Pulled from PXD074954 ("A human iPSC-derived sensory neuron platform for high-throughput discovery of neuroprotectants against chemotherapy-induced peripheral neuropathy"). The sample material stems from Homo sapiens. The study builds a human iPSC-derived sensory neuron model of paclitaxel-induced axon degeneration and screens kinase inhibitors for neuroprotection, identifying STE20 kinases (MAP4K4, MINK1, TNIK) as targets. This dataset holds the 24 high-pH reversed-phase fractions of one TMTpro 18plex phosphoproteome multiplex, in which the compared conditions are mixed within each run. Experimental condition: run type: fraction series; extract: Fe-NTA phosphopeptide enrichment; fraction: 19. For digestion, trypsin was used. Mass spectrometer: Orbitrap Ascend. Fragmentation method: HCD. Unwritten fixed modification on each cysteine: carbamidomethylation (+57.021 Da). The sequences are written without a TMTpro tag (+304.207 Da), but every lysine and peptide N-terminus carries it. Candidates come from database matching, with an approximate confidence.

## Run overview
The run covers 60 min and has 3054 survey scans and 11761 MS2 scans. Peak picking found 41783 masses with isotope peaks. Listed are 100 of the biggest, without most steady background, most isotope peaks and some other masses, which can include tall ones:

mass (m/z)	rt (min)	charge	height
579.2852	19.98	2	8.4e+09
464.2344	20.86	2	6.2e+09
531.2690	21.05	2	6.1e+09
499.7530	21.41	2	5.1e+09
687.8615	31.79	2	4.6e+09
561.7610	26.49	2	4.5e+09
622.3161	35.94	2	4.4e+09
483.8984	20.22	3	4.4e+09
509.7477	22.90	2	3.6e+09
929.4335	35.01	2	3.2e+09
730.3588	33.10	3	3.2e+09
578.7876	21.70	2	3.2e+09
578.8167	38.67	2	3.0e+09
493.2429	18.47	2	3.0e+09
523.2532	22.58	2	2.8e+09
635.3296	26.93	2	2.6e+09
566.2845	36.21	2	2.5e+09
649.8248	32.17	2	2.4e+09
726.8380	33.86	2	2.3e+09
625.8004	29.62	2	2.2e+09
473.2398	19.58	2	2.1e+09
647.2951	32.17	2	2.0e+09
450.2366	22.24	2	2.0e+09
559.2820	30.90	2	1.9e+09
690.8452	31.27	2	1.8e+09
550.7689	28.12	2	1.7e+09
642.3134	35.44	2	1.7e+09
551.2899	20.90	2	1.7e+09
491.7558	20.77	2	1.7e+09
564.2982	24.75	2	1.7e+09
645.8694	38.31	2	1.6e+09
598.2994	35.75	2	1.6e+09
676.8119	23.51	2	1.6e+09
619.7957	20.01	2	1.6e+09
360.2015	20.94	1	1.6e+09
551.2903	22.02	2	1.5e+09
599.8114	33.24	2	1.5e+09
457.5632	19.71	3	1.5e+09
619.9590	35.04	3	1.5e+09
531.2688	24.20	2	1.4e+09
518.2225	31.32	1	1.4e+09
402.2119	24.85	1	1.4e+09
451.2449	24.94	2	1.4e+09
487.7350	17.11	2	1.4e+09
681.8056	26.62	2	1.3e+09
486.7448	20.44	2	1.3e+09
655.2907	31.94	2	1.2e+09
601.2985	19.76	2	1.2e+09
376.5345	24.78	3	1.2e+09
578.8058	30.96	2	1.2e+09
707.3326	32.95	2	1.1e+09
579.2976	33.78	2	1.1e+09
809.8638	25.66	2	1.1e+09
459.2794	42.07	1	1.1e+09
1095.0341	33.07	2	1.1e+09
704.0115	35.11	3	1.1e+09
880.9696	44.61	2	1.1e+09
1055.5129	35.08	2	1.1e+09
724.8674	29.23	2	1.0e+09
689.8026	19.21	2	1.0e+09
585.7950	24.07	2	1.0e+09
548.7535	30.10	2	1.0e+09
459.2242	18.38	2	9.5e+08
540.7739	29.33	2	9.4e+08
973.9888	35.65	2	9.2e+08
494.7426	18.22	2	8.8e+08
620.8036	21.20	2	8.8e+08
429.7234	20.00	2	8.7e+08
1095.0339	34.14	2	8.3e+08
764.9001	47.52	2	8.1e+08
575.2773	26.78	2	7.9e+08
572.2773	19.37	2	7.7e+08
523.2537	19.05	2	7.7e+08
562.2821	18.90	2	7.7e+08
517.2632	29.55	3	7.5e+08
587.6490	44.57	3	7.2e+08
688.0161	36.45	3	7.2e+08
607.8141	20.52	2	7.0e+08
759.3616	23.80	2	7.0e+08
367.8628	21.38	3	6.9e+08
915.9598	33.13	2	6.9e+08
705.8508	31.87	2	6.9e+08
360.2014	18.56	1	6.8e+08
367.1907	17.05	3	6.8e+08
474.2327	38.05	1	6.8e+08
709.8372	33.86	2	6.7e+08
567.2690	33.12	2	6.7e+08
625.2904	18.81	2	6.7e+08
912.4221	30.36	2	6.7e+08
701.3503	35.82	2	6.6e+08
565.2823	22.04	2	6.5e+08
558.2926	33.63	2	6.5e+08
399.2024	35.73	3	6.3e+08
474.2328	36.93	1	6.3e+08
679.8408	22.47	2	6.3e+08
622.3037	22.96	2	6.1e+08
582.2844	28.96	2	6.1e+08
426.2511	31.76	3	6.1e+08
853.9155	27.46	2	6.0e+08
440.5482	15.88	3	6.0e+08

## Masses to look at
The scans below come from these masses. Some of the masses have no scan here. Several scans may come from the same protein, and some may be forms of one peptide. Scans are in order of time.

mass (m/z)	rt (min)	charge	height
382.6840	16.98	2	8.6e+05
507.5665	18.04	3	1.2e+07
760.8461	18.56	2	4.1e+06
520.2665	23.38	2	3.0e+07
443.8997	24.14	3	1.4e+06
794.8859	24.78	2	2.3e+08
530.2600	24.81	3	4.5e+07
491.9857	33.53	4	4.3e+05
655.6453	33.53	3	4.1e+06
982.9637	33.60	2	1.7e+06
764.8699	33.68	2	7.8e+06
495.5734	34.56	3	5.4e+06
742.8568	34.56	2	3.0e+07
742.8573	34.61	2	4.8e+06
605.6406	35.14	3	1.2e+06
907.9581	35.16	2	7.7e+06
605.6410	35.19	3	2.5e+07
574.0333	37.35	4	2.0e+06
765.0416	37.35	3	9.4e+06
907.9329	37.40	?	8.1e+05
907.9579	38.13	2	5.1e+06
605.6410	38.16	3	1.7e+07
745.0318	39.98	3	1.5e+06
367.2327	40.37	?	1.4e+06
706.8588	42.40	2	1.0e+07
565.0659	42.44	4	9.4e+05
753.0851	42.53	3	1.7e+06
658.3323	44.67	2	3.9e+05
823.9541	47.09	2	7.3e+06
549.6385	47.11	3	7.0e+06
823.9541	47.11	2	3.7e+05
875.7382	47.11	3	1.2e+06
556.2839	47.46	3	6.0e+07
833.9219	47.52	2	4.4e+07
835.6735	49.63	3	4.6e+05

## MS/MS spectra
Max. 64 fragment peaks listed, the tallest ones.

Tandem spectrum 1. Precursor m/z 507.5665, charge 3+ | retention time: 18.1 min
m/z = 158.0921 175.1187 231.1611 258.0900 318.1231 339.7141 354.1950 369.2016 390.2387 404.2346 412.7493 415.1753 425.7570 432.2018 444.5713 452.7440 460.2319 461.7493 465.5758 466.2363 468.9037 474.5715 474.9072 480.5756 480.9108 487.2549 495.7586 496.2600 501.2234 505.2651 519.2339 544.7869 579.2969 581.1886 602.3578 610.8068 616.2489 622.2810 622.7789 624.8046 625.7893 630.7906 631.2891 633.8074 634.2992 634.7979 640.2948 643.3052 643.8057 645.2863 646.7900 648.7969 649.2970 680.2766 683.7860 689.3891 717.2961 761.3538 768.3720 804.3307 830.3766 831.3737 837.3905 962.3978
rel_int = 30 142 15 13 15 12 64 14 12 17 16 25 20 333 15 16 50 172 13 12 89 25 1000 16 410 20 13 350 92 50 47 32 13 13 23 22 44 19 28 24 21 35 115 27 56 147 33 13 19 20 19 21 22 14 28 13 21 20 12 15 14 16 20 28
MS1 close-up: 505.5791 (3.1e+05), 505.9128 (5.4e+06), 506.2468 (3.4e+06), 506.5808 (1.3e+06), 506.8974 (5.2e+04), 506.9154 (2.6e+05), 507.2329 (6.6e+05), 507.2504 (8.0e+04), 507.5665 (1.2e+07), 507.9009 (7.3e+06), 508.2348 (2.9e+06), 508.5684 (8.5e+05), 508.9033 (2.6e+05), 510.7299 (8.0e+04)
Peak assignments: y1 +R at 175.1187 | y3 +PC at 432.2018 | b1²⁺ +R at 231.1611 | b5²⁺ at 404.2346 | b6²⁺ +D at 461.7493 | y1-NH3 at 158.0921 | y2-NH3 at 318.1231 | y3-NH3 at 415.1753 | y4-H3PO4 at 501.2234 | y4-H2O at 581.1886 | y5-H3PO4 at 616.2489 | y6-H3PO4 at 717.2961 | y7-H3PO4 at 804.3307 | y9-H3PO4 at 962.3978 | b3-NH3 at 602.3578 | b4-NH3 at 689.3891 | b6-H2O²⁺ at 452.7440 | b7-H3PO4²⁺ at 496.2600 | b8-H3PO4²⁺ at 544.7869 | b9-H3PO4²⁺ at 624.8046 | prec-H3PO4³⁺ at 474.9072 | PC internal at 258.0900
Peptide call: RGTSTDS[Phospho]PCR
Assignment confidence: 0.98
Protein: C-Jun-amino-terminal kinase-interacting protein 1 (MAPK8IP1, Q9UQF2)

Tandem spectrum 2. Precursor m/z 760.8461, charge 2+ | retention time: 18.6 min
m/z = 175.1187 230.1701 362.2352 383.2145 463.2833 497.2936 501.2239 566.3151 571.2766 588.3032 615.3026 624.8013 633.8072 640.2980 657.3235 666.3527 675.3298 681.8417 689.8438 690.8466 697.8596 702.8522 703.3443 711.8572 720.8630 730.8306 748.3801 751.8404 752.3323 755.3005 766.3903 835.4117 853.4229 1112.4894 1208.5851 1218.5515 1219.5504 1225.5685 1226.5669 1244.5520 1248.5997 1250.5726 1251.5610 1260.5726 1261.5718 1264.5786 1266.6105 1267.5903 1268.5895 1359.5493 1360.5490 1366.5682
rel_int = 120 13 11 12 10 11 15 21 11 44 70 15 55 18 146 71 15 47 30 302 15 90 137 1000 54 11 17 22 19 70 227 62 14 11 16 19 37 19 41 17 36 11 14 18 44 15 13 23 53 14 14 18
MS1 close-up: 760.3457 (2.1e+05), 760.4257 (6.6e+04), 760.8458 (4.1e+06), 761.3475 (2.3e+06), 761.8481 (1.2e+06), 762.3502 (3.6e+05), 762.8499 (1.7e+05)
Peak assignments: y1 +R at 175.1187 | y4 +PCR at 588.3032 | y5 +S[Phospho] at 755.3005 | b1 +G at 362.2352 | b2 +T at 463.2833 | b5 +STD at 766.3903 | y4-NH3 at 571.2766 | y5-H3PO4 at 657.3235 | b5-H2O at 748.3801 | b6-H3PO4 at 835.4117 | b9-H3PO4 at 1248.5997 | b9-H3PO4²⁺ at 624.8013 | prec-H3PO4²⁺ at 711.8572 | prec-H2O²⁺ at 751.8404 | prec-NH3²⁺ at 752.3323
Peptide call: GTSTDS[Phospho]PCRR
Assignment confidence: 0.99
Protein: C-Jun-amino-terminal kinase-interacting protein 1 (MAPK8IP1, Q9UQF2)

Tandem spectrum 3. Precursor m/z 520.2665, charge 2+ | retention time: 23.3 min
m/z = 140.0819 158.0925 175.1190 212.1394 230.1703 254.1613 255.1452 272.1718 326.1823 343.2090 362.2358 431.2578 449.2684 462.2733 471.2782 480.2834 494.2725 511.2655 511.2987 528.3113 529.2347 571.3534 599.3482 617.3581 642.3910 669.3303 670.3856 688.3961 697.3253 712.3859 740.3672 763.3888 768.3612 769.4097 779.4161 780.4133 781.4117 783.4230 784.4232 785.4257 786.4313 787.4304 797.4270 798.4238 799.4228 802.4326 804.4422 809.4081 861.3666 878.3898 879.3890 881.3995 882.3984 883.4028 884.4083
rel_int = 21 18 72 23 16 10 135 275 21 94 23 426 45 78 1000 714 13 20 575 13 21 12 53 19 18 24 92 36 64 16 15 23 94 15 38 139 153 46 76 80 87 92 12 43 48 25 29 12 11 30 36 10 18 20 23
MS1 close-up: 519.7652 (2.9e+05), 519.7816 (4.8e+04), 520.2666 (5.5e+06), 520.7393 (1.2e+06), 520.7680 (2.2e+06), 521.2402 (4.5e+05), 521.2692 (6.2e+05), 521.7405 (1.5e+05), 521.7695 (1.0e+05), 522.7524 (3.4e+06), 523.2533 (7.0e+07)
Peak assignments: y1 +R at 175.1190 | y2 +P at 272.1718 | y3 +A at 343.2090 | y5 +PA at 511.2987 | b2 +S[Phospho]G at 529.2347 | b4 +PA at 697.3253 | b5 +A at 768.3612 | y1-NH3 at 158.0925 | y2-H2O at 254.1613 | y2-NH3 at 255.1452 | y3-NH3 at 326.1823 | y5-NH3 at 494.2725 | b2-H3PO4 at 431.2578 | b3-H3PO4 at 528.3113 | b4-H3PO4 at 599.3482 | b5-H3PO4 at 670.3856 | a4 at 669.3303 | a5 at 740.3672 | prec-H3PO4²⁺ at 471.2782 | prec-H2O²⁺ at 511.2655
Peptide call: S[Phospho]GPAAPR
Assignment confidence: 0.35
Runners-up: something else [0.65]

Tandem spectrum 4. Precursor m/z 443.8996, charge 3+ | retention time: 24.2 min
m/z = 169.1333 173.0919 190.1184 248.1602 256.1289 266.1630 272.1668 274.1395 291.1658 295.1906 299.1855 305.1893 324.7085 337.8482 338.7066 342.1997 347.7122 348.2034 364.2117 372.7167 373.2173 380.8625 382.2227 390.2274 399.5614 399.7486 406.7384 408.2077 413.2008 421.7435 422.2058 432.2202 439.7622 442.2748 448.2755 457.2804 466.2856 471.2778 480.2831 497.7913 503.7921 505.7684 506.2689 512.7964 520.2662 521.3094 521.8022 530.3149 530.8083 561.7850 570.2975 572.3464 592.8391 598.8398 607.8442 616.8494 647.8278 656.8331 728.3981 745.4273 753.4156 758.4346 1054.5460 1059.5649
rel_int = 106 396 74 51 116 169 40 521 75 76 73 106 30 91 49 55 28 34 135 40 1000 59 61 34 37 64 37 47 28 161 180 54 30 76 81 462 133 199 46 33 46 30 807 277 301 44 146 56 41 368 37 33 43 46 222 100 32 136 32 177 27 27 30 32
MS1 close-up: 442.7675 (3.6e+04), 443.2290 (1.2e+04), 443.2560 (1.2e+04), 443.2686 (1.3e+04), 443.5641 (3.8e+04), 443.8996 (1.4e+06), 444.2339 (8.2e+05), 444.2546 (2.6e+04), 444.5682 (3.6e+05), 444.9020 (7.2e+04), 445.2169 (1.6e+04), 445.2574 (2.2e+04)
Peak assignments: nothing assigned
Peptide call: unidentified

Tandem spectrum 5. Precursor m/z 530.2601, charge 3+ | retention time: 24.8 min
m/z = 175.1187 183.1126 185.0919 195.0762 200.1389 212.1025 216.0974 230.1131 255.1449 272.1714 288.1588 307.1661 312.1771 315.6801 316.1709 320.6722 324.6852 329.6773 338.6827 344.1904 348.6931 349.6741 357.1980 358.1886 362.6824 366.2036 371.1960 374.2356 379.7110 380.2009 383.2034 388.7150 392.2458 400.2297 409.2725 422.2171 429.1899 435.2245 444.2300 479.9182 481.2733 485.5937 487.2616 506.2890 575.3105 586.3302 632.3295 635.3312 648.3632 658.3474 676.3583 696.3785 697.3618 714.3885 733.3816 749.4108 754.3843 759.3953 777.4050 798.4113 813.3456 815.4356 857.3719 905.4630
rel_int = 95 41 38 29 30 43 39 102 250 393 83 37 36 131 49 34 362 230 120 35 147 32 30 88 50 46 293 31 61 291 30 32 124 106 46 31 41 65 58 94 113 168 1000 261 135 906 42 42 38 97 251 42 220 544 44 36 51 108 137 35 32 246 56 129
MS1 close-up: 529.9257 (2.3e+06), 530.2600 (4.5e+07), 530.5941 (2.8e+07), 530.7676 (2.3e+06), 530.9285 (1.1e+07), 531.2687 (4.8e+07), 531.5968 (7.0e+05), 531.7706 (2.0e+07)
Peak assignments: y1 +R at 175.1187 | y2 +P at 272.1714 | y3 +Q at 400.2297 | y4 +S at 487.2616 | y5 +V at 586.3302 | y6 +Q at 714.3885 | y7 +T at 815.4356 | b1 +S at 392.2458 | b2 +N at 506.2890 | y2-NH3 at 255.1449 | y3-NH3 at 383.2034 | y6-H2O at 696.3785 | y6-NH3 at 697.3618 | y6-H2O²⁺ at 348.6931 | y7-NH3 at 798.4113 | b3-H3PO4 at 575.3105 | b4-H3PO4 at 676.3583 | b5-H3PO4 at 777.4050 | b5-H2O at 857.3719 | b6-H3PO4 at 905.4630 | TQ-H2O internal at 212.1025 | SQ internal at 216.0974 | TQ internal at 230.1131
Peptide call: SNS[Phospho]TTQVSQPR
Assignment confidence: 0.98
Protein: Centrosomal protein of 131 kDa (CEP131, Q9UPN4)

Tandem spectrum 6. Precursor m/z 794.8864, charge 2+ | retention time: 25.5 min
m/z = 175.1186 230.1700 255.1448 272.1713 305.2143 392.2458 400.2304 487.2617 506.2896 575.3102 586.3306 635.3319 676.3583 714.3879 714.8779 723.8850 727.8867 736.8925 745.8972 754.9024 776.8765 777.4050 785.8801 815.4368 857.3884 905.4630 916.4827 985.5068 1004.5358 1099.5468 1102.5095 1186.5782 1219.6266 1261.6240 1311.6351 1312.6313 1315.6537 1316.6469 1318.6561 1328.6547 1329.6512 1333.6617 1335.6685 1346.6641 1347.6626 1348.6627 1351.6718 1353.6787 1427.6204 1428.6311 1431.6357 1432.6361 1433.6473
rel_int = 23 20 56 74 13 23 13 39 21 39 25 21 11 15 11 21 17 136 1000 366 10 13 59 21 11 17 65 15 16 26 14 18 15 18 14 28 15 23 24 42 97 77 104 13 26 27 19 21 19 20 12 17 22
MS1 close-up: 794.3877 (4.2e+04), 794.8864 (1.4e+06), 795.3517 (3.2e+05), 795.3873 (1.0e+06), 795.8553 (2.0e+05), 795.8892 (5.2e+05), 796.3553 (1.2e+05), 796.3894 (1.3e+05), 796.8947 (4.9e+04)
Same neutral mass as scan 5, at another charge. Shared peaks include that scan's b2, y1, y2, y3, y4, y5, y6 and y7.
Peak assignments: y1 +R at 175.1186 | y2 +P at 272.1713 | y3 +Q at 400.2304 | y4 +S at 487.2617 | y5 +V at 586.3306 | y6 +Q at 714.3879 | y7 +T at 815.4368 | y8 +T at 916.4827 | b1 +S at 392.2458 | b2 +N at 506.2896 | b7 at 1102.5095 | y2-NH3 at 255.1448 | y9-H3PO4 at 985.5068 | y10-H3PO4 at 1099.5468 | b3-H3PO4 at 575.3102 | b4-H3PO4 at 676.3583 | b5-H3PO4 at 777.4050 | b6-H3PO4 at 905.4630 | b7-H3PO4 at 1004.5358 | b9-H3PO4 at 1219.6266 | prec-H3PO4²⁺ at 745.8972 | prec-H2O²⁺ at 785.8801 | whole tag at 305.2143
Peptide call: SNS[Phospho]TTQVSQPR
Assignment confidence: 0.98
Protein: Centrosomal protein of 131 kDa (CEP131, Q9UPN4)

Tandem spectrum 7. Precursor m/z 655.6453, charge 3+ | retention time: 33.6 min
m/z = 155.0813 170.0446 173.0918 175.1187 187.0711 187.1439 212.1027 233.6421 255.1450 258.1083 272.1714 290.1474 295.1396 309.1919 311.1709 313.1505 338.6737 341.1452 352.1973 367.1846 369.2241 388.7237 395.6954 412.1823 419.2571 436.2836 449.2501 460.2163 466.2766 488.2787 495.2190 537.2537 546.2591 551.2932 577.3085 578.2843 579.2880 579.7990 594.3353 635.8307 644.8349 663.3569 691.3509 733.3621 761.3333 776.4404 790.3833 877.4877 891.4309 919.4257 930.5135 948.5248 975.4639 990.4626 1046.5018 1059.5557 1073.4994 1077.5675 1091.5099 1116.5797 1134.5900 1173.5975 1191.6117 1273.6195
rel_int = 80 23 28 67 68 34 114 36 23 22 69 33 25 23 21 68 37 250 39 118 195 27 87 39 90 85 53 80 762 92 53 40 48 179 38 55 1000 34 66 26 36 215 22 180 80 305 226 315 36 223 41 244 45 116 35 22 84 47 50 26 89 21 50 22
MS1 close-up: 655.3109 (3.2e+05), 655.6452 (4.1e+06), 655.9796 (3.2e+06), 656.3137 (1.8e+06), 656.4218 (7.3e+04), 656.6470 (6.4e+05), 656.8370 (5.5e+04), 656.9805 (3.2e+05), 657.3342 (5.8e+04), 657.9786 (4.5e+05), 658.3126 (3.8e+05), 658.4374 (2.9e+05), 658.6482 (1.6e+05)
Peak assignments: y1 +R at 175.1187 | y2 +P at 272.1714 | y3 +P at 369.2241 | y4 +P at 466.2766 | y4²⁺ at 233.6421 | y5 +Q at 594.3353 | y6 +S[Phospho] at 761.3333 | y8 +TL at 975.4639 | y9 +A at 1046.5018 | b2 +GG at 419.2571 | b3 +C at 579.2880 | b5 +PG at 733.3621 | b6 +G at 790.3833 | b7 +E at 919.4257 | b8 +A at 990.4626 | b9 +T at 1091.5099 | y2-NH3 at 255.1450 | y3-NH3 at 352.1973 | y4-NH3 at 449.2501 | y5-NH3 at 577.3085 | y6-H3PO4 at 663.3569 | y7-H3PO4 at 776.4404 | y7-H3PO4²⁺ at 388.7237 | y8-H3PO4 at 877.4877 | y9-H3PO4 at 948.5248 | y10-H3PO4 at 1077.5675 | y11-H3PO4 at 1134.5900 | y12-H3PO4 at 1191.6117 | y13-H3PO4²⁺ at 644.8349 | b9-H2O at 1073.4994 | b11-H3PO4 at 1273.6195 | a3 at 551.2932 | a7 at 891.4309 | PG internal at 155.0813 | AT internal at 173.0918 | GE internal at 187.0711 | PGG internal at 212.1027 | GEA internal at 258.1083 | PGGE internal at 341.1452 | PGGEA internal at 412.1823
Peptide call: GGCPGGEATLS[Phospho]QPPPR
Assignment confidence: 0.99
Protein: Transcription factor BTF3 (BTF3, P20290)

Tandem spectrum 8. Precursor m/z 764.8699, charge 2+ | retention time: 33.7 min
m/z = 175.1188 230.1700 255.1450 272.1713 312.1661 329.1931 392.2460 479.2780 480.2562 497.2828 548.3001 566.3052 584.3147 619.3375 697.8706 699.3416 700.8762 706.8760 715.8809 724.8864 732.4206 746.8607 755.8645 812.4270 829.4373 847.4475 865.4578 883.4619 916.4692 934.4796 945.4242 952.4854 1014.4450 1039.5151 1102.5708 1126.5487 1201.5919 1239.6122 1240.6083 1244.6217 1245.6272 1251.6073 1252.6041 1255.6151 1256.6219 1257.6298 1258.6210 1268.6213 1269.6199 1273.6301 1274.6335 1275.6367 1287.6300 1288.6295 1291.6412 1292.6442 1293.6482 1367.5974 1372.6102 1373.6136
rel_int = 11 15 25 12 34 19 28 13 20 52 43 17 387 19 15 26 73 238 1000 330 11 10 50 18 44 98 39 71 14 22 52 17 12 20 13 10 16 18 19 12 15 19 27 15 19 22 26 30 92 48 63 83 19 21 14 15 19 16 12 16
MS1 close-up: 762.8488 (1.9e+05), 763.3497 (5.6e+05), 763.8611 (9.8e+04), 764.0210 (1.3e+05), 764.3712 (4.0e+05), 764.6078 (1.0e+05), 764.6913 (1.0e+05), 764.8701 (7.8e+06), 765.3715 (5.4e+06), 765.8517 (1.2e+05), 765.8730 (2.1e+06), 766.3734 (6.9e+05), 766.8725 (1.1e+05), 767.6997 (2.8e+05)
Peak assignments: y1 +R at 175.1188 | y2 +P at 272.1713 | y3 +G at 329.1931 | y5 +PA at 497.2828 | y6 +S at 584.3147 | y7 +D at 699.3416 | y8 +L at 812.4270 | y9 +A at 883.4619 | b1 +S at 392.2460 | b2 +S at 479.2780 | b6 at 945.4242 | y2-NH3 at 255.1450 | y3-NH3 at 312.1661 | y5-NH3 at 480.2562 | y6-H2O at 566.3052 | y9-H2O at 865.4578 | y10-H3PO4 at 952.4854 | y11-H3PO4 at 1039.5151 | b3-H3PO4 at 548.3001 | b4-H3PO4 at 619.3375 | b5-H3PO4 at 732.4206 | b6-H3PO4 at 847.4475 | b7-H3PO4 at 934.4796 | b7-H2O at 1014.4450 | b9-H3PO4 at 1102.5708 | prec-H3PO4²⁺ at 715.8809 | prec-H2O²⁺ at 755.8645
Peptide call: SSS[Phospho]ALDSPAGPR
Assignment confidence: 0.98
Protein: Centrosomal protein of 131 kDa (CEP131, Q9UPN4)

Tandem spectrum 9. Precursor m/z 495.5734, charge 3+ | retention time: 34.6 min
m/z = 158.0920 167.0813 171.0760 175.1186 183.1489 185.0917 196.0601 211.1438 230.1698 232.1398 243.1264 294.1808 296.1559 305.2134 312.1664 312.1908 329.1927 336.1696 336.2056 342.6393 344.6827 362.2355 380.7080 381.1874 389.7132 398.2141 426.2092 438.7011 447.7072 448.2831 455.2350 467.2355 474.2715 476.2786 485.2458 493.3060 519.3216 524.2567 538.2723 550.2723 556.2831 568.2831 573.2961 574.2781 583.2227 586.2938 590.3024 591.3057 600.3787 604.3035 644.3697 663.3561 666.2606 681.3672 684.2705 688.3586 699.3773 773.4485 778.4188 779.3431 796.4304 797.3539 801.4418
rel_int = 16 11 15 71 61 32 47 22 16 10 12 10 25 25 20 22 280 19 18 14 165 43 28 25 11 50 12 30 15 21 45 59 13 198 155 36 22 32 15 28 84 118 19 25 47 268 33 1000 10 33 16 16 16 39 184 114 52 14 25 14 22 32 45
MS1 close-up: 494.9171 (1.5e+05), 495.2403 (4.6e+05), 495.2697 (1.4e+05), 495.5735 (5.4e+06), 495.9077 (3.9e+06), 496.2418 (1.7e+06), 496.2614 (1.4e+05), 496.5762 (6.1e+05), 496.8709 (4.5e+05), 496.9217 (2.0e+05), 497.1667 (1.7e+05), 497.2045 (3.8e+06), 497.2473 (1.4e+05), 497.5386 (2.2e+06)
Peak assignments: y1 +R at 175.1186 | y2 +G at 232.1398 | y3 +P at 329.1927 | y5 +SS[Phospho] at 583.2227 | y6 +T at 684.2705 | y6²⁺ at 342.6393 | y7 +L at 797.3539 | y8²⁺ +P at 447.7072 | b1 +G at 362.2355 | b2 +N at 476.2786 | b3 +D at 591.3057 | b4 +P at 688.3586 | b5 +L at 801.4418 | y1-NH3 at 158.0920 | y3-NH3 at 312.1664 | y4-H3PO4 at 398.2141 | y5-H3PO4 at 485.2458 | y5-H3PO4²⁺ at 243.1264 | y6-H3PO4 at 586.2938 | y6-H2O at 666.2606 | y7-H3PO4 at 699.3773 | y7-H2O at 779.3431 | y8-H3PO4 at 796.4304 | y8-H2O²⁺ at 438.7011 | b3-H2O at 573.2961 | b3-NH3 at 574.2781 | a2 at 448.2831 | a5 at 773.4485 | PL-CO internal at 183.1489 | PL internal at 211.1438 | PLT-H2O internal at 294.1808 | PLT internal at 312.1908 | whole tag at 305.2134
Peptide call: GNDPLTSS[Phospho]PGR
Assignment confidence: 0.98
Protein: DNA replication licensing factor MCM2 (MCM2, P49736)

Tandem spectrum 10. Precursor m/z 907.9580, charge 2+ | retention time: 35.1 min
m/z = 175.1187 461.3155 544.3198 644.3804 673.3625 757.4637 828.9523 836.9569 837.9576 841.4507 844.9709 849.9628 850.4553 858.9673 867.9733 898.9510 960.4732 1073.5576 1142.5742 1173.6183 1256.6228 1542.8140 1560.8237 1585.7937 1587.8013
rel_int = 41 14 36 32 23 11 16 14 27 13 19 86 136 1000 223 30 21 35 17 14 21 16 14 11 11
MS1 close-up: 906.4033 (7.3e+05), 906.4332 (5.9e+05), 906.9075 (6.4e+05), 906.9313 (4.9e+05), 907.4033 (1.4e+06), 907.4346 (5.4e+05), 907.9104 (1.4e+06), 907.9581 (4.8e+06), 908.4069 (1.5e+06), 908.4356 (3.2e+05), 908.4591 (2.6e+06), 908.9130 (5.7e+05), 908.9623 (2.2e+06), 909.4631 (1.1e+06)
Peak assignments: y1 +R at 175.1187 | y5 at 544.3198 | y6 +E at 673.3625 | y9 +TGE at 960.4732 | y10 +L at 1073.5576 | b1 +R at 461.3155 | y12-H3PO4 at 1256.6228 | b3-H3PO4 at 644.3804 | b4-H3PO4 at 757.4637 | b8-H3PO4 at 1173.6183 | b12-H3PO4 at 1542.8140 | prec-H3PO4²⁺ at 858.9673 | prec-H2O²⁺ at 898.9510
Peptide call: RNS[Phospho]LTGEEGQLAR
Assignment confidence: 0.99
Protein: Sphingosine-1-phosphate phosphatase 1 (SGPP1, Q9BX95)

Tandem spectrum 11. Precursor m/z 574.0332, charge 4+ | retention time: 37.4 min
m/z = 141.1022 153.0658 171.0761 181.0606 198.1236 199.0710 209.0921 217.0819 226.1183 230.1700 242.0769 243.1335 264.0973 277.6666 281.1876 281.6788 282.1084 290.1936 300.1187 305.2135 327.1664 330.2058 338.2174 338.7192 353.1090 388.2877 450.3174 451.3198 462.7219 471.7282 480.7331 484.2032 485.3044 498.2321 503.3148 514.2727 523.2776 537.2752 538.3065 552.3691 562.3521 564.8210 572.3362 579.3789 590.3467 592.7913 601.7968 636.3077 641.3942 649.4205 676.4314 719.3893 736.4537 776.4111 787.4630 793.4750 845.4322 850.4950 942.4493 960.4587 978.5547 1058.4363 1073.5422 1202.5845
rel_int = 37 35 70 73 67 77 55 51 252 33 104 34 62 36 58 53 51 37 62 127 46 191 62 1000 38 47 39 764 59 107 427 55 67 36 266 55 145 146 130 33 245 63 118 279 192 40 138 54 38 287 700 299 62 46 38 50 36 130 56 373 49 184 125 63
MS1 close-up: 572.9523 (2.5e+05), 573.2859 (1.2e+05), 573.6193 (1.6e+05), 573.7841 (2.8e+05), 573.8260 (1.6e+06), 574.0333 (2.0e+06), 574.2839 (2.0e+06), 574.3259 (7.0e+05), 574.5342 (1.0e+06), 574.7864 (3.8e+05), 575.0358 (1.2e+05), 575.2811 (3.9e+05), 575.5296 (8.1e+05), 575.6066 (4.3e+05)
Peak assignments: y1 +K at 451.3198 | y2 +Q at 579.3789 | y2²⁺ at 290.1936 | y3 +P at 676.4314 | y3²⁺ at 338.7192 | b2 +PT at 503.3148 | b3 +S at 590.3467 | b4 +E at 719.3893 | b5 +G at 776.4111 | b7 +S[Phospho]D at 1058.4363 | y2-NH3²⁺ at 281.6788 | y3-NH3²⁺ at 330.2058 | y4-H2O at 787.4630 | b2-H2O at 485.3044 | b3-H2O at 572.3362 | b6-H3PO4 at 845.4322 | b7-H3PO4 at 960.4587 | b8-H3PO4 at 1073.5422 | b9-H3PO4 at 1202.5845 | a3 at 562.3521 | PQ-CO internal at 198.1236 | SE-H2O internal at 199.0710 | SE internal at 217.0819 | PQ internal at 226.1183 | IE internal at 243.1335 | whole tag at 305.2135
Peptide call: PTSEGS[Phospho]DIESTEPQK
Assignment confidence: 0.99
Protein: La-related protein 7 (LARP7, Q4G0J3)

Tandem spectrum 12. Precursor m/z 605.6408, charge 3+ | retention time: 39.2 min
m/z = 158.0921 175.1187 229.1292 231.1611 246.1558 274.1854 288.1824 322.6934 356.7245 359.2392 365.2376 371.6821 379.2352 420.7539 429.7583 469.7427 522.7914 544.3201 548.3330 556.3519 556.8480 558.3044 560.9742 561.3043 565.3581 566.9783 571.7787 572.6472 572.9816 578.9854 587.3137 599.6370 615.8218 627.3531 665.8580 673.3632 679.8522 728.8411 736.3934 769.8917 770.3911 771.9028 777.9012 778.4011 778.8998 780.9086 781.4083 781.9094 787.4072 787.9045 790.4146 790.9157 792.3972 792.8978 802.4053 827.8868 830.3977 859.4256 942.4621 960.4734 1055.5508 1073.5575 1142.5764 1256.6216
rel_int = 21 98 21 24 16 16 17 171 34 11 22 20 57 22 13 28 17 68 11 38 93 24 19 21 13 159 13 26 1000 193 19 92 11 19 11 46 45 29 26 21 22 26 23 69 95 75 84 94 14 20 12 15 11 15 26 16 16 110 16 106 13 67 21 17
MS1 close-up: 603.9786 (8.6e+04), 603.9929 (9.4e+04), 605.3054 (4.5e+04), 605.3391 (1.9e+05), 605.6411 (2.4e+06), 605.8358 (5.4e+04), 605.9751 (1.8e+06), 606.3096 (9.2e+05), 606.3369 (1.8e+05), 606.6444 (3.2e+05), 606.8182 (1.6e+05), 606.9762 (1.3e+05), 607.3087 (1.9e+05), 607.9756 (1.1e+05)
The same neutral mass as scan 10, in a different charge state, but 4 min later. The peaks in common include scan 10's y1, y5, y6, y9 and y10.
Peak assignments: y1 +R at 175.1187 | y2 +A at 246.1558 | y3 +L at 359.2392 | y5 +GQ at 544.3201 | y6 +E at 673.3632 | y7 +E at 802.4053 | y8 +G at 859.4256 | y9 +T at 960.4734 | y10 +L at 1073.5575 | b1²⁺ +R at 231.1611 | b2²⁺ +N at 288.1824 | b3²⁺ +S[Phospho] at 371.6821 | b7²⁺ at 571.7787 | b10²⁺ +EGQ at 728.8411 | y1-NH3 at 158.0921 | y2-NH3 at 229.1292 | y9-H2O at 942.4621 | y10-H2O at 1055.5508 | y11-H3PO4 at 1142.5764 | y12-H3PO4 at 1256.6216 | b3-H3PO4²⁺ at 322.6934 | b4-H3PO4²⁺ at 379.2352 | b5-H3PO4²⁺ at 429.7583 | b5-H2O²⁺ at 469.7427 | b7-H3PO4²⁺ at 522.7914 | b8-H3PO4²⁺ at 587.3137 | b9-H3PO4²⁺ at 615.8218 | b10-H3PO4²⁺ at 679.8522 | b11-H3PO4²⁺ at 736.3934 | prec-H3PO4³⁺ at 572.9816 | prec-H2O³⁺ at 599.6370
Peptide call: RNS[Phospho]LTGEEGQLAR
Assignment confidence: 0.99
Protein: Sphingosine-1-phosphate phosphatase 1 (SGPP1, Q9BX95)

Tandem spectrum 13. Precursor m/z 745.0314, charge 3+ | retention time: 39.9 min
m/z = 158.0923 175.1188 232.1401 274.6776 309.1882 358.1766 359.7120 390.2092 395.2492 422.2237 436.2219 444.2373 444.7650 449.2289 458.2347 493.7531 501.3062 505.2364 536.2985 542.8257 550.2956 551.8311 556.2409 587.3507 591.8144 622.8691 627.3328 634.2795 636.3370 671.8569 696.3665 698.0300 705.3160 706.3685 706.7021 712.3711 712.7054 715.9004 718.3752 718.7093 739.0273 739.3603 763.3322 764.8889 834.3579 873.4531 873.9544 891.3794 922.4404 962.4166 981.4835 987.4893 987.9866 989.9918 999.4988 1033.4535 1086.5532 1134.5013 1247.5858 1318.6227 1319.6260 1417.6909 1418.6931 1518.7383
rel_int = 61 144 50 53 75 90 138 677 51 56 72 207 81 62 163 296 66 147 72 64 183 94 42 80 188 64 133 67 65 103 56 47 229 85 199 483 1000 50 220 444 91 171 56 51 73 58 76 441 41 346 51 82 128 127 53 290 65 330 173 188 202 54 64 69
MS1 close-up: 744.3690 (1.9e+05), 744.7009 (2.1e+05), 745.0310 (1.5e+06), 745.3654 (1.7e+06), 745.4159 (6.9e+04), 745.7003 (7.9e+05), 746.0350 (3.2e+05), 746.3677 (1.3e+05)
Peak assignments: y1 +R at 175.1188 | y2 +G at 232.1401 | y4 +GT at 390.2092 | y5 +D at 505.2364 | y6 +E at 634.2795 | y7 +A at 705.3160 | y8 +E at 834.3579 | y9 +G at 891.3794 | y10 +A at 962.4166 | y11 +A at 1033.4535 | y12 +T at 1134.5013 | y13 +L at 1247.5858 | y14 +A at 1318.6227 | y15 +V at 1417.6909 | y16 +T at 1518.7383 | b2²⁺ +SR at 274.6776 | b3²⁺ +S[Phospho] at 358.1766 | b5²⁺ +TV at 458.2347 | b6²⁺ +A at 493.7531 | b7²⁺ +L at 550.2956 | b9²⁺ +TA at 636.3370 | b10²⁺ +A at 671.8569 | b12²⁺ +GE at 764.8889 | b15²⁺ +AED at 922.4404 | y1-NH3 at 158.0923 | b3-H3PO4²⁺ at 309.1882 | b4-H3PO4²⁺ at 359.7120 | b5-H2O²⁺ at 449.2289 | b6-H3PO4²⁺ at 444.7650 | b7-H3PO4²⁺ at 501.3062 | b8-H3PO4²⁺ at 551.8311 | b8-H2O²⁺ at 591.8144 | b9-H3PO4²⁺ at 587.3507 | b9-H2O²⁺ at 627.3328 | b10-H3PO4²⁺ at 622.8691 | b12-H3PO4²⁺ at 715.9004 | b15-H3PO4²⁺ at 873.4531 | prec-H3PO4³⁺ at 712.3711 | prec-H2O³⁺ at 739.0273 | prec-NH3³⁺ at 739.3603 | prec-H3PO4³⁺ iso1 at 712.7054 | b15-H3PO4²⁺ iso1 at 873.9544 | y14 iso1 at 1319.6260 | y15 iso1 at 1418.6931
Peptide call: SRS[Phospho]TVALTAAGEAEDGTGR
Assignment confidence: 0.70
Runners-up: S[Phospho]RSTVALTAAGEAEDGTGR [0.25]
The site of the modification is ambiguous.
Protein: Protein Shroom2 (SHROOM2, Q13796)

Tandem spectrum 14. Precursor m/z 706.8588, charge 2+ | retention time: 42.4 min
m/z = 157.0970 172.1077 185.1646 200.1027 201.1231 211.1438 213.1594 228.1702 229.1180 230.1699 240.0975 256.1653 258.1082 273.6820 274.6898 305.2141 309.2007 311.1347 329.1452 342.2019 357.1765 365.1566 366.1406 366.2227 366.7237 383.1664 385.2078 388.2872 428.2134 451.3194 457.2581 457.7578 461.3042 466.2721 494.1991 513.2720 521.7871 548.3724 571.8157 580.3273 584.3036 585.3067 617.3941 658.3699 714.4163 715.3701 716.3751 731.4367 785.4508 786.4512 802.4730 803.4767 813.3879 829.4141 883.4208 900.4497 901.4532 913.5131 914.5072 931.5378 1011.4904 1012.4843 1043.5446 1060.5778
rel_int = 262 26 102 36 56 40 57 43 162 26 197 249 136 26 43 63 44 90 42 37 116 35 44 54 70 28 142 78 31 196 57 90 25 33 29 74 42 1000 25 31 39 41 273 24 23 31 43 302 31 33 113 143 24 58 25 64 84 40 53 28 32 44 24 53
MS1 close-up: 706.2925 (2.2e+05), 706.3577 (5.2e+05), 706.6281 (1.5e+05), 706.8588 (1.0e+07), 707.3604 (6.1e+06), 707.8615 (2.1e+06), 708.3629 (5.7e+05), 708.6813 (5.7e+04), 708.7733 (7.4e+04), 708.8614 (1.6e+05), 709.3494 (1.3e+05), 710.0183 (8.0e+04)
Peak assignments: nothing assigned
Peptide call: no confident match

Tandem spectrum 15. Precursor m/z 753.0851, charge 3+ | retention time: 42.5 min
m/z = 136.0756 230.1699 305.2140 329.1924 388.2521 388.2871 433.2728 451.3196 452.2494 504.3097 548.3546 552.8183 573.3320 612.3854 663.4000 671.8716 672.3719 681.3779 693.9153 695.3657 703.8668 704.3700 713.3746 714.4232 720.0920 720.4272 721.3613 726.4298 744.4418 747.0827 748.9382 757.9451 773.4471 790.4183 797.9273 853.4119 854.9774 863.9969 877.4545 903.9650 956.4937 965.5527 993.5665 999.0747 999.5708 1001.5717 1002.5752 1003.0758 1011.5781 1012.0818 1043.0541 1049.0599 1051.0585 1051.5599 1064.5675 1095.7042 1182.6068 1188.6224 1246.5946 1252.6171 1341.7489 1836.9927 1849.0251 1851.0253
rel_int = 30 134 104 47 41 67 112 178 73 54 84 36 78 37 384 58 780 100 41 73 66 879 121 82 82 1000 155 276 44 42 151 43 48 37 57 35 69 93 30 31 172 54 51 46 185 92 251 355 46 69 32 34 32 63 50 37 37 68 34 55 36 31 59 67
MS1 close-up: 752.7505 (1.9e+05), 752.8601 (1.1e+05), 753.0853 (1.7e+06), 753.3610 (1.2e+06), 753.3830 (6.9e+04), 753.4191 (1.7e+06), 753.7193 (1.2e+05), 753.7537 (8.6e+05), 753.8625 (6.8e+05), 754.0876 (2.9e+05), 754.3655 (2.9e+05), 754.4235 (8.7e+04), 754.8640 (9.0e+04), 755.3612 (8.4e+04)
Peak assignments: y1 +K at 451.3196 | y3 +PD at 663.4000 | y4 +K at 1095.7042 | y4²⁺ at 548.3546 | y5²⁺ +Q at 612.3854 | y6²⁺ +Y at 693.9153 | y7²⁺ +T at 744.4418 | b1 +Q at 433.2728 | b2 +A at 504.3097 | b8²⁺ at 797.9273 | b10²⁺ +PD at 903.9650 | y10-H3PO4²⁺ at 863.9969 | b3-H3PO4 at 573.3320 | b5-H3PO4 at 773.4471 | b5-H2O at 853.4119 | b7-H3PO4 at 1064.5675 | b8-H3PO4²⁺ at 748.9382 | b10-H3PO4²⁺ at 854.9774 | prec-H3PO4³⁺ at 720.4272 | prec-H2O³⁺ at 747.0827 | immonium Y at 136.0756 | whole tag at 305.2140
Peptide call: QAS[Phospho]VTYQKPDK
Assignment confidence: 0.98
Protein: Syndecan-3 (SDC3, O75056)

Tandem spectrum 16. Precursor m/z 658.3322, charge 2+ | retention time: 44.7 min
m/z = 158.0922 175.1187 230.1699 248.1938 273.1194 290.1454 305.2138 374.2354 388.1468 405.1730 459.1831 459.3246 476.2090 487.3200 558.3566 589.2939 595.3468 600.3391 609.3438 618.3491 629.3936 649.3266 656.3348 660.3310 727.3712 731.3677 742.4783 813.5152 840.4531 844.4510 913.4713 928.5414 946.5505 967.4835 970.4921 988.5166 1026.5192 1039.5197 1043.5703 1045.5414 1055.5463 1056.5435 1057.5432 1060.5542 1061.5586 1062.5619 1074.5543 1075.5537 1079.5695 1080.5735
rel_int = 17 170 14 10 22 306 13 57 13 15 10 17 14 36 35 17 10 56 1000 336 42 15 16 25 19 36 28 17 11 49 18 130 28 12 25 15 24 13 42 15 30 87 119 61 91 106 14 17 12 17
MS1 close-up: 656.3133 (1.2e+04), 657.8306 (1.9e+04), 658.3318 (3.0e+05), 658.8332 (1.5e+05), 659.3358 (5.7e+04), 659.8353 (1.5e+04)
Peak assignments: y1 +R at 175.1187 | y2 +D at 290.1454 | y3 +D at 405.1730 | y4 +A at 476.2090 | y5 +L at 589.2939 | y6 +A at 660.3310 | y7 +A at 731.3677 | y8 +I at 844.4510 | b3 +S[Phospho]IA at 656.3348 | b4 +A at 727.3712 | b5 +L at 840.4531 | b7 +AD at 1026.5192 | y1-NH3 at 158.0922 | y2-NH3 at 273.1194 | y3-NH3 at 388.1468 | y4-NH3 at 459.1831 | b2-H3PO4 at 487.3200 | b3-H3PO4 at 558.3566 | b4-H3PO4 at 629.3936 | b5-H3PO4 at 742.4783 | b6-H3PO4 at 813.5152 | b7-H3PO4 at 928.5414 | b8-H3PO4 at 1043.5703 | prec-H3PO4²⁺ at 609.3438 | prec-H2O²⁺ at 649.3266 | whole tag at 305.2138
Peptide call: S[Phospho]IAALADDR
Assignment confidence: 0.99
Protein: Isoform E of Syntaxin-16 (STX16, O14662-5)

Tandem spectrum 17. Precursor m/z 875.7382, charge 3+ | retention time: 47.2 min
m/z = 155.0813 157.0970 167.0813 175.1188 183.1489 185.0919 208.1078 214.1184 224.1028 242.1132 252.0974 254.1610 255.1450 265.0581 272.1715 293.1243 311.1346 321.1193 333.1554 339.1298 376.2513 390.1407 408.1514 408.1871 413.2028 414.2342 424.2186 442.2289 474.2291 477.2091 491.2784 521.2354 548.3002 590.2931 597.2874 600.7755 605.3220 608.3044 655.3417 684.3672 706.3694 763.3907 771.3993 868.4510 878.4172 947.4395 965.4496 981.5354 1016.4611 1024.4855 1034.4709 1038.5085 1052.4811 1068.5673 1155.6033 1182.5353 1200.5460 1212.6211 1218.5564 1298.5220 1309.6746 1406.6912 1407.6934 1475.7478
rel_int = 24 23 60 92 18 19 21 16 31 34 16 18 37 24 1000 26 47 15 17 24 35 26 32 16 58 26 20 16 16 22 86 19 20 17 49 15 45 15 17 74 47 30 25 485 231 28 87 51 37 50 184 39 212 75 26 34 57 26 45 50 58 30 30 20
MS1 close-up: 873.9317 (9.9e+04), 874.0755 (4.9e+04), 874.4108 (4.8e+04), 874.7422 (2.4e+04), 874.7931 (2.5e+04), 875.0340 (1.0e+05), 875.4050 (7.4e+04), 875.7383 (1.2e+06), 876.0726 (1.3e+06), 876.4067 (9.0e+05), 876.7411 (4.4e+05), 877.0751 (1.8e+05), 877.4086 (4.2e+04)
Peak assignments: y1 +R at 175.1188 | y2 +P at 272.1715 | y4 +SD at 474.2291 | y6 +PL at 684.3672 | y7 +S at 771.3993 | y8 +P at 868.4510 | y9 +L at 981.5354 | y10 +S at 1068.5673 | y11 +S at 1155.6033 | y12 +G at 1212.6211 | y13 +P at 1309.6746 | y13²⁺ at 655.3417 | b1 +A at 376.2513 | b2 +D at 491.2784 | b3 +G at 548.3002 | b4 +G at 605.3220 | b5 +T at 706.3694 | b6 +G at 763.3907 | b7 +D at 878.4172 | b8 +S at 965.4496 | b9 +S at 1052.4811 | y2-H2O at 254.1610 | y2-NH3 at 255.1450 | y15-H3PO4 at 1475.7478 | b8-H2O at 947.4395 | b9-H2O at 1034.4709 | b11-H3PO4 at 1218.5564 | b11-H2O at 1298.5220 | a9 at 1024.4855 | PG internal at 155.0813 | SP-CO internal at 157.0970 | SP-H2O internal at 167.0813 | SP internal at 185.0919 | PGS-H2O internal at 224.1028 | PGS internal at 242.1132 | PS[Phospho] internal at 265.0581 | PLSD internal at 413.2028 | PGSSL internal at 442.2289 | PSPLSD internal at 597.2874
Peptide call: ADGGTGDSSPS[Phospho]PGSSLPSPLSDPR
Assignment confidence: 0.95
Protein: Protein bicaudal D homolog 2 (BICD2, Q8TD16)

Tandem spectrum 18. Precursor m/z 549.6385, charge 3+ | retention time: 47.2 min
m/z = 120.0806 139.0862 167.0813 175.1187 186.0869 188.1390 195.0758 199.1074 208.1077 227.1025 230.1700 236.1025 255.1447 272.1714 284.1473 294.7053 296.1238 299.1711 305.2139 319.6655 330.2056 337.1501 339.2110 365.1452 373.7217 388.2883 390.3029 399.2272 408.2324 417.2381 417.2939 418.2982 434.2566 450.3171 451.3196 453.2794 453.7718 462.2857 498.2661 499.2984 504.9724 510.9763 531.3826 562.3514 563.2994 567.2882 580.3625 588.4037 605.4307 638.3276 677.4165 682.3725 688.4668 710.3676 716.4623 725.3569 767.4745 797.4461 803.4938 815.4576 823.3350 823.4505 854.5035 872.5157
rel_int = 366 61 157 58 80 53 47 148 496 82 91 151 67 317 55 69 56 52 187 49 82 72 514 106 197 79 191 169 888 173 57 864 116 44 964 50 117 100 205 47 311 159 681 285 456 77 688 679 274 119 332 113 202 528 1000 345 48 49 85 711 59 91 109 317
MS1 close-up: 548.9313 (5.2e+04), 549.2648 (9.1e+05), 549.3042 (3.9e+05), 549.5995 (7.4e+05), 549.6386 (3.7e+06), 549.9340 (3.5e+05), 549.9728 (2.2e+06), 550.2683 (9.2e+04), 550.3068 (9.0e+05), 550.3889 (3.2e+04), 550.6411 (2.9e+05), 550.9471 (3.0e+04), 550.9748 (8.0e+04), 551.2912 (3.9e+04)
Peak assignments: y1 +K at 451.3196 | y2 +E at 580.3625 | y3 +P at 677.4165 | y3²⁺ at 339.2110 | b1 +I at 418.2982 | b2 +L at 531.3826 | b3 +G at 588.4037 | b4 +Q at 716.4623 | b5 +S at 803.4938 | y2-H2O at 562.3514 | y3-H2O²⁺ at 330.2056 | y4-H3PO4²⁺ at 373.7217 | y5-H3PO4²⁺ at 417.2381 | b6-H3PO4 at 872.5157 | a1 at 390.3029 | a4 at 688.4668 | GQ internal at 186.0869 | PE-CO internal at 199.1074 | PE internal at 227.1025 | LGQ internal at 299.1711 | whole tag at 305.2139
Peptide call: ILGQSS[Phospho]PEK
Assignment confidence: 0.99
Protein: AT-rich interactive domain-containing protein 4A (ARID4A, P29374)

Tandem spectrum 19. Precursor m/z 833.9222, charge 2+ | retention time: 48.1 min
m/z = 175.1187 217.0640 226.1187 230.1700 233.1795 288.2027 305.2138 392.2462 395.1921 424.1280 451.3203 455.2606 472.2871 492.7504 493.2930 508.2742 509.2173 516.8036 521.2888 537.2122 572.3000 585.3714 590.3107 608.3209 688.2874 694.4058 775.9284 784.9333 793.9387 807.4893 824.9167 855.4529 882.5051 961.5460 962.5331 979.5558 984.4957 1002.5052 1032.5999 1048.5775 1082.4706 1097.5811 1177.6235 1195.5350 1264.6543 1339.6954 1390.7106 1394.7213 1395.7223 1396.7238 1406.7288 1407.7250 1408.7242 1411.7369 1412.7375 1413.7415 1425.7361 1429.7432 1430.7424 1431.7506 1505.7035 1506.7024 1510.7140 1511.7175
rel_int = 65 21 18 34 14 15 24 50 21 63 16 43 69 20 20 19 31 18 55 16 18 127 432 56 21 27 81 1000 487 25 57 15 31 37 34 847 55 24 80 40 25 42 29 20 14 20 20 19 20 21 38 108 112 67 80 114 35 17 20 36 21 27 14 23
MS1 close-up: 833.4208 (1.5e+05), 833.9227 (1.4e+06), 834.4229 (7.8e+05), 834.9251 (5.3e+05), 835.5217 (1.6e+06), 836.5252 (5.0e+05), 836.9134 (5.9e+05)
Peak assignments: y1 +R at 175.1187 | y2 +L at 288.2027 | y4 +PS at 472.2871 | y5 +L at 585.3714 | y8 +PAE at 882.5051 | y9 +P at 979.5558 | b1 +S at 392.2462 | b2 +E at 521.2888 | b3 +S[Phospho] at 688.2874 | b7 at 1082.4706 | y4-NH3 at 455.2606 | y9-H2O at 961.5460 | y9-NH3 at 962.5331 | y10-H3PO4 at 1048.5775 | y11-H3PO4 at 1177.6235 | b3-H3PO4 at 590.3107 | b6-H3PO4 at 855.4529 | b7-H3PO4 at 984.4957 | b8-H3PO4 at 1097.5811 | a2 at 493.2930 | prec-H3PO4²⁺ at 784.9333 | prec-H2O²⁺ at 824.9167 | PPAE internal at 395.1921 | PPAEL internal at 508.2742 | whole tag at 305.2138
Peptide call: SES[Phospho]PPAELPSLR
Assignment confidence: 0.99
Protein: E3 ubiquitin-protein ligase TRIP12 (TRIP12, Q14669)

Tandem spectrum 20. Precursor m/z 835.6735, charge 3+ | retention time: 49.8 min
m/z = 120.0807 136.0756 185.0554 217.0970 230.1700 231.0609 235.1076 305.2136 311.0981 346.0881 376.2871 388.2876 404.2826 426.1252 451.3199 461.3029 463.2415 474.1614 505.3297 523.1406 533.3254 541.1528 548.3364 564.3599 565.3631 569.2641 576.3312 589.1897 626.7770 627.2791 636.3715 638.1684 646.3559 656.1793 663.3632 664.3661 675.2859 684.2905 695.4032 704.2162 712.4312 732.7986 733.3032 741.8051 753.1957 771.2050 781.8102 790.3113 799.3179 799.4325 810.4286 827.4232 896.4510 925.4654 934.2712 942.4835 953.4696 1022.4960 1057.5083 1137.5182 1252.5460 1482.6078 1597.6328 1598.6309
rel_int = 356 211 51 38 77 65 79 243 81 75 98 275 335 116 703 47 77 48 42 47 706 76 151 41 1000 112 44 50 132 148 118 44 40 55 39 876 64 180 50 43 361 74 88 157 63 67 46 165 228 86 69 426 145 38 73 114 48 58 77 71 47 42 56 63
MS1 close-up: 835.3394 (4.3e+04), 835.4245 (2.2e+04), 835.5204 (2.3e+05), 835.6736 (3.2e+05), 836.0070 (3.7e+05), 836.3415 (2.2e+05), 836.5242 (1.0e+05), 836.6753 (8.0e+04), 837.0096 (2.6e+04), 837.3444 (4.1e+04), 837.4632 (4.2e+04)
Peak assignments: y1 +K at 451.3199 | y2 +N at 565.3631 | y3 +F at 712.4312 | y5 +DD at 942.4835 | y6 +D at 1057.5083 | b1 +V at 404.2826 | b2 +E at 533.3254 | b3 +M at 664.3661 | b4 +Y at 827.4232 | y2-NH3 at 548.3364 | y3-NH3 at 695.4032 | y4-NH3 at 810.4286 | y5-NH3 at 925.4654 | b3-H2O at 646.3559 | b5-H3PO4 at 896.4510 | b6-H3PO4 at 953.4696 | a1 at 376.2871 | a2 at 505.3297 | a3 at 636.3715 | a4 at 799.4325 | DD internal at 231.0609 | DDD internal at 346.0881 | immonium F at 120.0807 | immonium Y at 136.0756 | whole tag at 305.2136
Peptide call: VEMYS[Phospho]GS[Phospho]DDDDDFNK
Assignment confidence: 0.99
Protein: Eukaryotic translation initiation factor 5B (EIF5B, O60841)

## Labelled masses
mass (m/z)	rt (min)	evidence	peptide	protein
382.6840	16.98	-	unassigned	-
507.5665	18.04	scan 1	RGTSTDS[Phospho]PCR	MAPK8IP1
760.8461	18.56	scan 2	GTSTDS[Phospho]PCRR	MAPK8IP1
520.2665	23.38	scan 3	S[Phospho]GPAAPR (only a guess)	-
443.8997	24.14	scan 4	unassigned	-
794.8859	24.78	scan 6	SNS[Phospho]TTQVSQPR	CEP131
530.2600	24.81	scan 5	SNS[Phospho]TTQVSQPR	CEP131
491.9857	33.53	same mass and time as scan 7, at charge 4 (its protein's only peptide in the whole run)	GGCPGGEATLS[Phospho]QPPPR	BTF3 (rests on one peptide)
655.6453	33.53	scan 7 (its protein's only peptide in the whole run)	GGCPGGEATLS[Phospho]QPPPR	BTF3 (rests on one peptide)
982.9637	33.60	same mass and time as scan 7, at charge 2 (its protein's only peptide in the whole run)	GGCPGGEATLS[Phospho]QPPPR	BTF3 (rests on one peptide)
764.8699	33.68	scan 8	SSS[Phospho]ALDSPAGPR	CEP131
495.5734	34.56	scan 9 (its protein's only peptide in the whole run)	GNDPLTSS[Phospho]PGR	MCM2 (rests on one peptide)
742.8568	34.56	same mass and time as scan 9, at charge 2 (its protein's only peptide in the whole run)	GNDPLTSS[Phospho]PGR	MCM2 (rests on one peptide)
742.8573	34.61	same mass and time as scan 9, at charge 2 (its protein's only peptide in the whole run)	GNDPLTSS[Phospho]PGR	MCM2 (rests on one peptide)
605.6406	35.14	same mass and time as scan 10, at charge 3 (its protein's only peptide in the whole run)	RNS[Phospho]LTGEEGQLAR	SGPP1 (rests on one peptide)
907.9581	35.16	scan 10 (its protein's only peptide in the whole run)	RNS[Phospho]LTGEEGQLAR	SGPP1 (rests on one peptide)
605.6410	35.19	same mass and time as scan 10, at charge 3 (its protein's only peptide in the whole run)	RNS[Phospho]LTGEEGQLAR	SGPP1 (rests on one peptide)
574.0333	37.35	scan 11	PTSEGS[Phospho]DIESTEPQK	LARP7
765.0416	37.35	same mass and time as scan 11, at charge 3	PTSEGS[Phospho]DIESTEPQK	LARP7
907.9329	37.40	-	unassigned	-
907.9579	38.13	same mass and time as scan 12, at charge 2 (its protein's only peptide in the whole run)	RNS[Phospho]LTGEEGQLAR	SGPP1 (rests on one peptide)
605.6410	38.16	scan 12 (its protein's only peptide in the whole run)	RNS[Phospho]LTGEEGQLAR	SGPP1 (rests on one peptide)
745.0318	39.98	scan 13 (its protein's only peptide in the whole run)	SRS[Phospho]TVALTAAGEAEDGTGR (site uncertain)	SHROOM2 (rests on one peptide)
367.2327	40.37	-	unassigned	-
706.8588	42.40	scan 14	unassigned	-
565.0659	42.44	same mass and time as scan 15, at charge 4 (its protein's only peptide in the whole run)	QAS[Phospho]VTYQKPDK	SDC3 (rests on one peptide)
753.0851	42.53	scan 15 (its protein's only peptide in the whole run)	QAS[Phospho]VTYQKPDK	SDC3 (rests on one peptide)
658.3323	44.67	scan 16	S[Phospho]IAALADDR	STX16
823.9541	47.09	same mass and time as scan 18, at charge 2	ILGQSS[Phospho]PEK	ARID4A
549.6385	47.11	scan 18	ILGQSS[Phospho]PEK	ARID4A
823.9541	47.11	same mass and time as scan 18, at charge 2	ILGQSS[Phospho]PEK	ARID4A
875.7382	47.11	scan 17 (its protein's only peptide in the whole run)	ADGGTGDSSPS[Phospho]PGSSLPSPLSDPR	BICD2 (rests on one peptide)
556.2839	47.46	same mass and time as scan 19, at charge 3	SES[Phospho]PPAELPSLR	TRIP12
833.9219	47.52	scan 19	SES[Phospho]PPAELPSLR	TRIP12
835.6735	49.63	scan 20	VEMYS[Phospho]GS[Phospho]DDDDDFNK	EIF5B

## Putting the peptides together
- Scans 1 and 2: 2 peptides of C-Jun-amino-terminal kinase-interacting protein 1 (MAPK8IP1, Q9UQF2). These scans cover residues 229-239 of its 711 residues.
- Scans 5, 6 and 8: 2 peptides of Centrosomal protein of 131 kDa (CEP131, Q9UPN4). These scans cover residues 76-86 and 144-155 of its 1083 residues.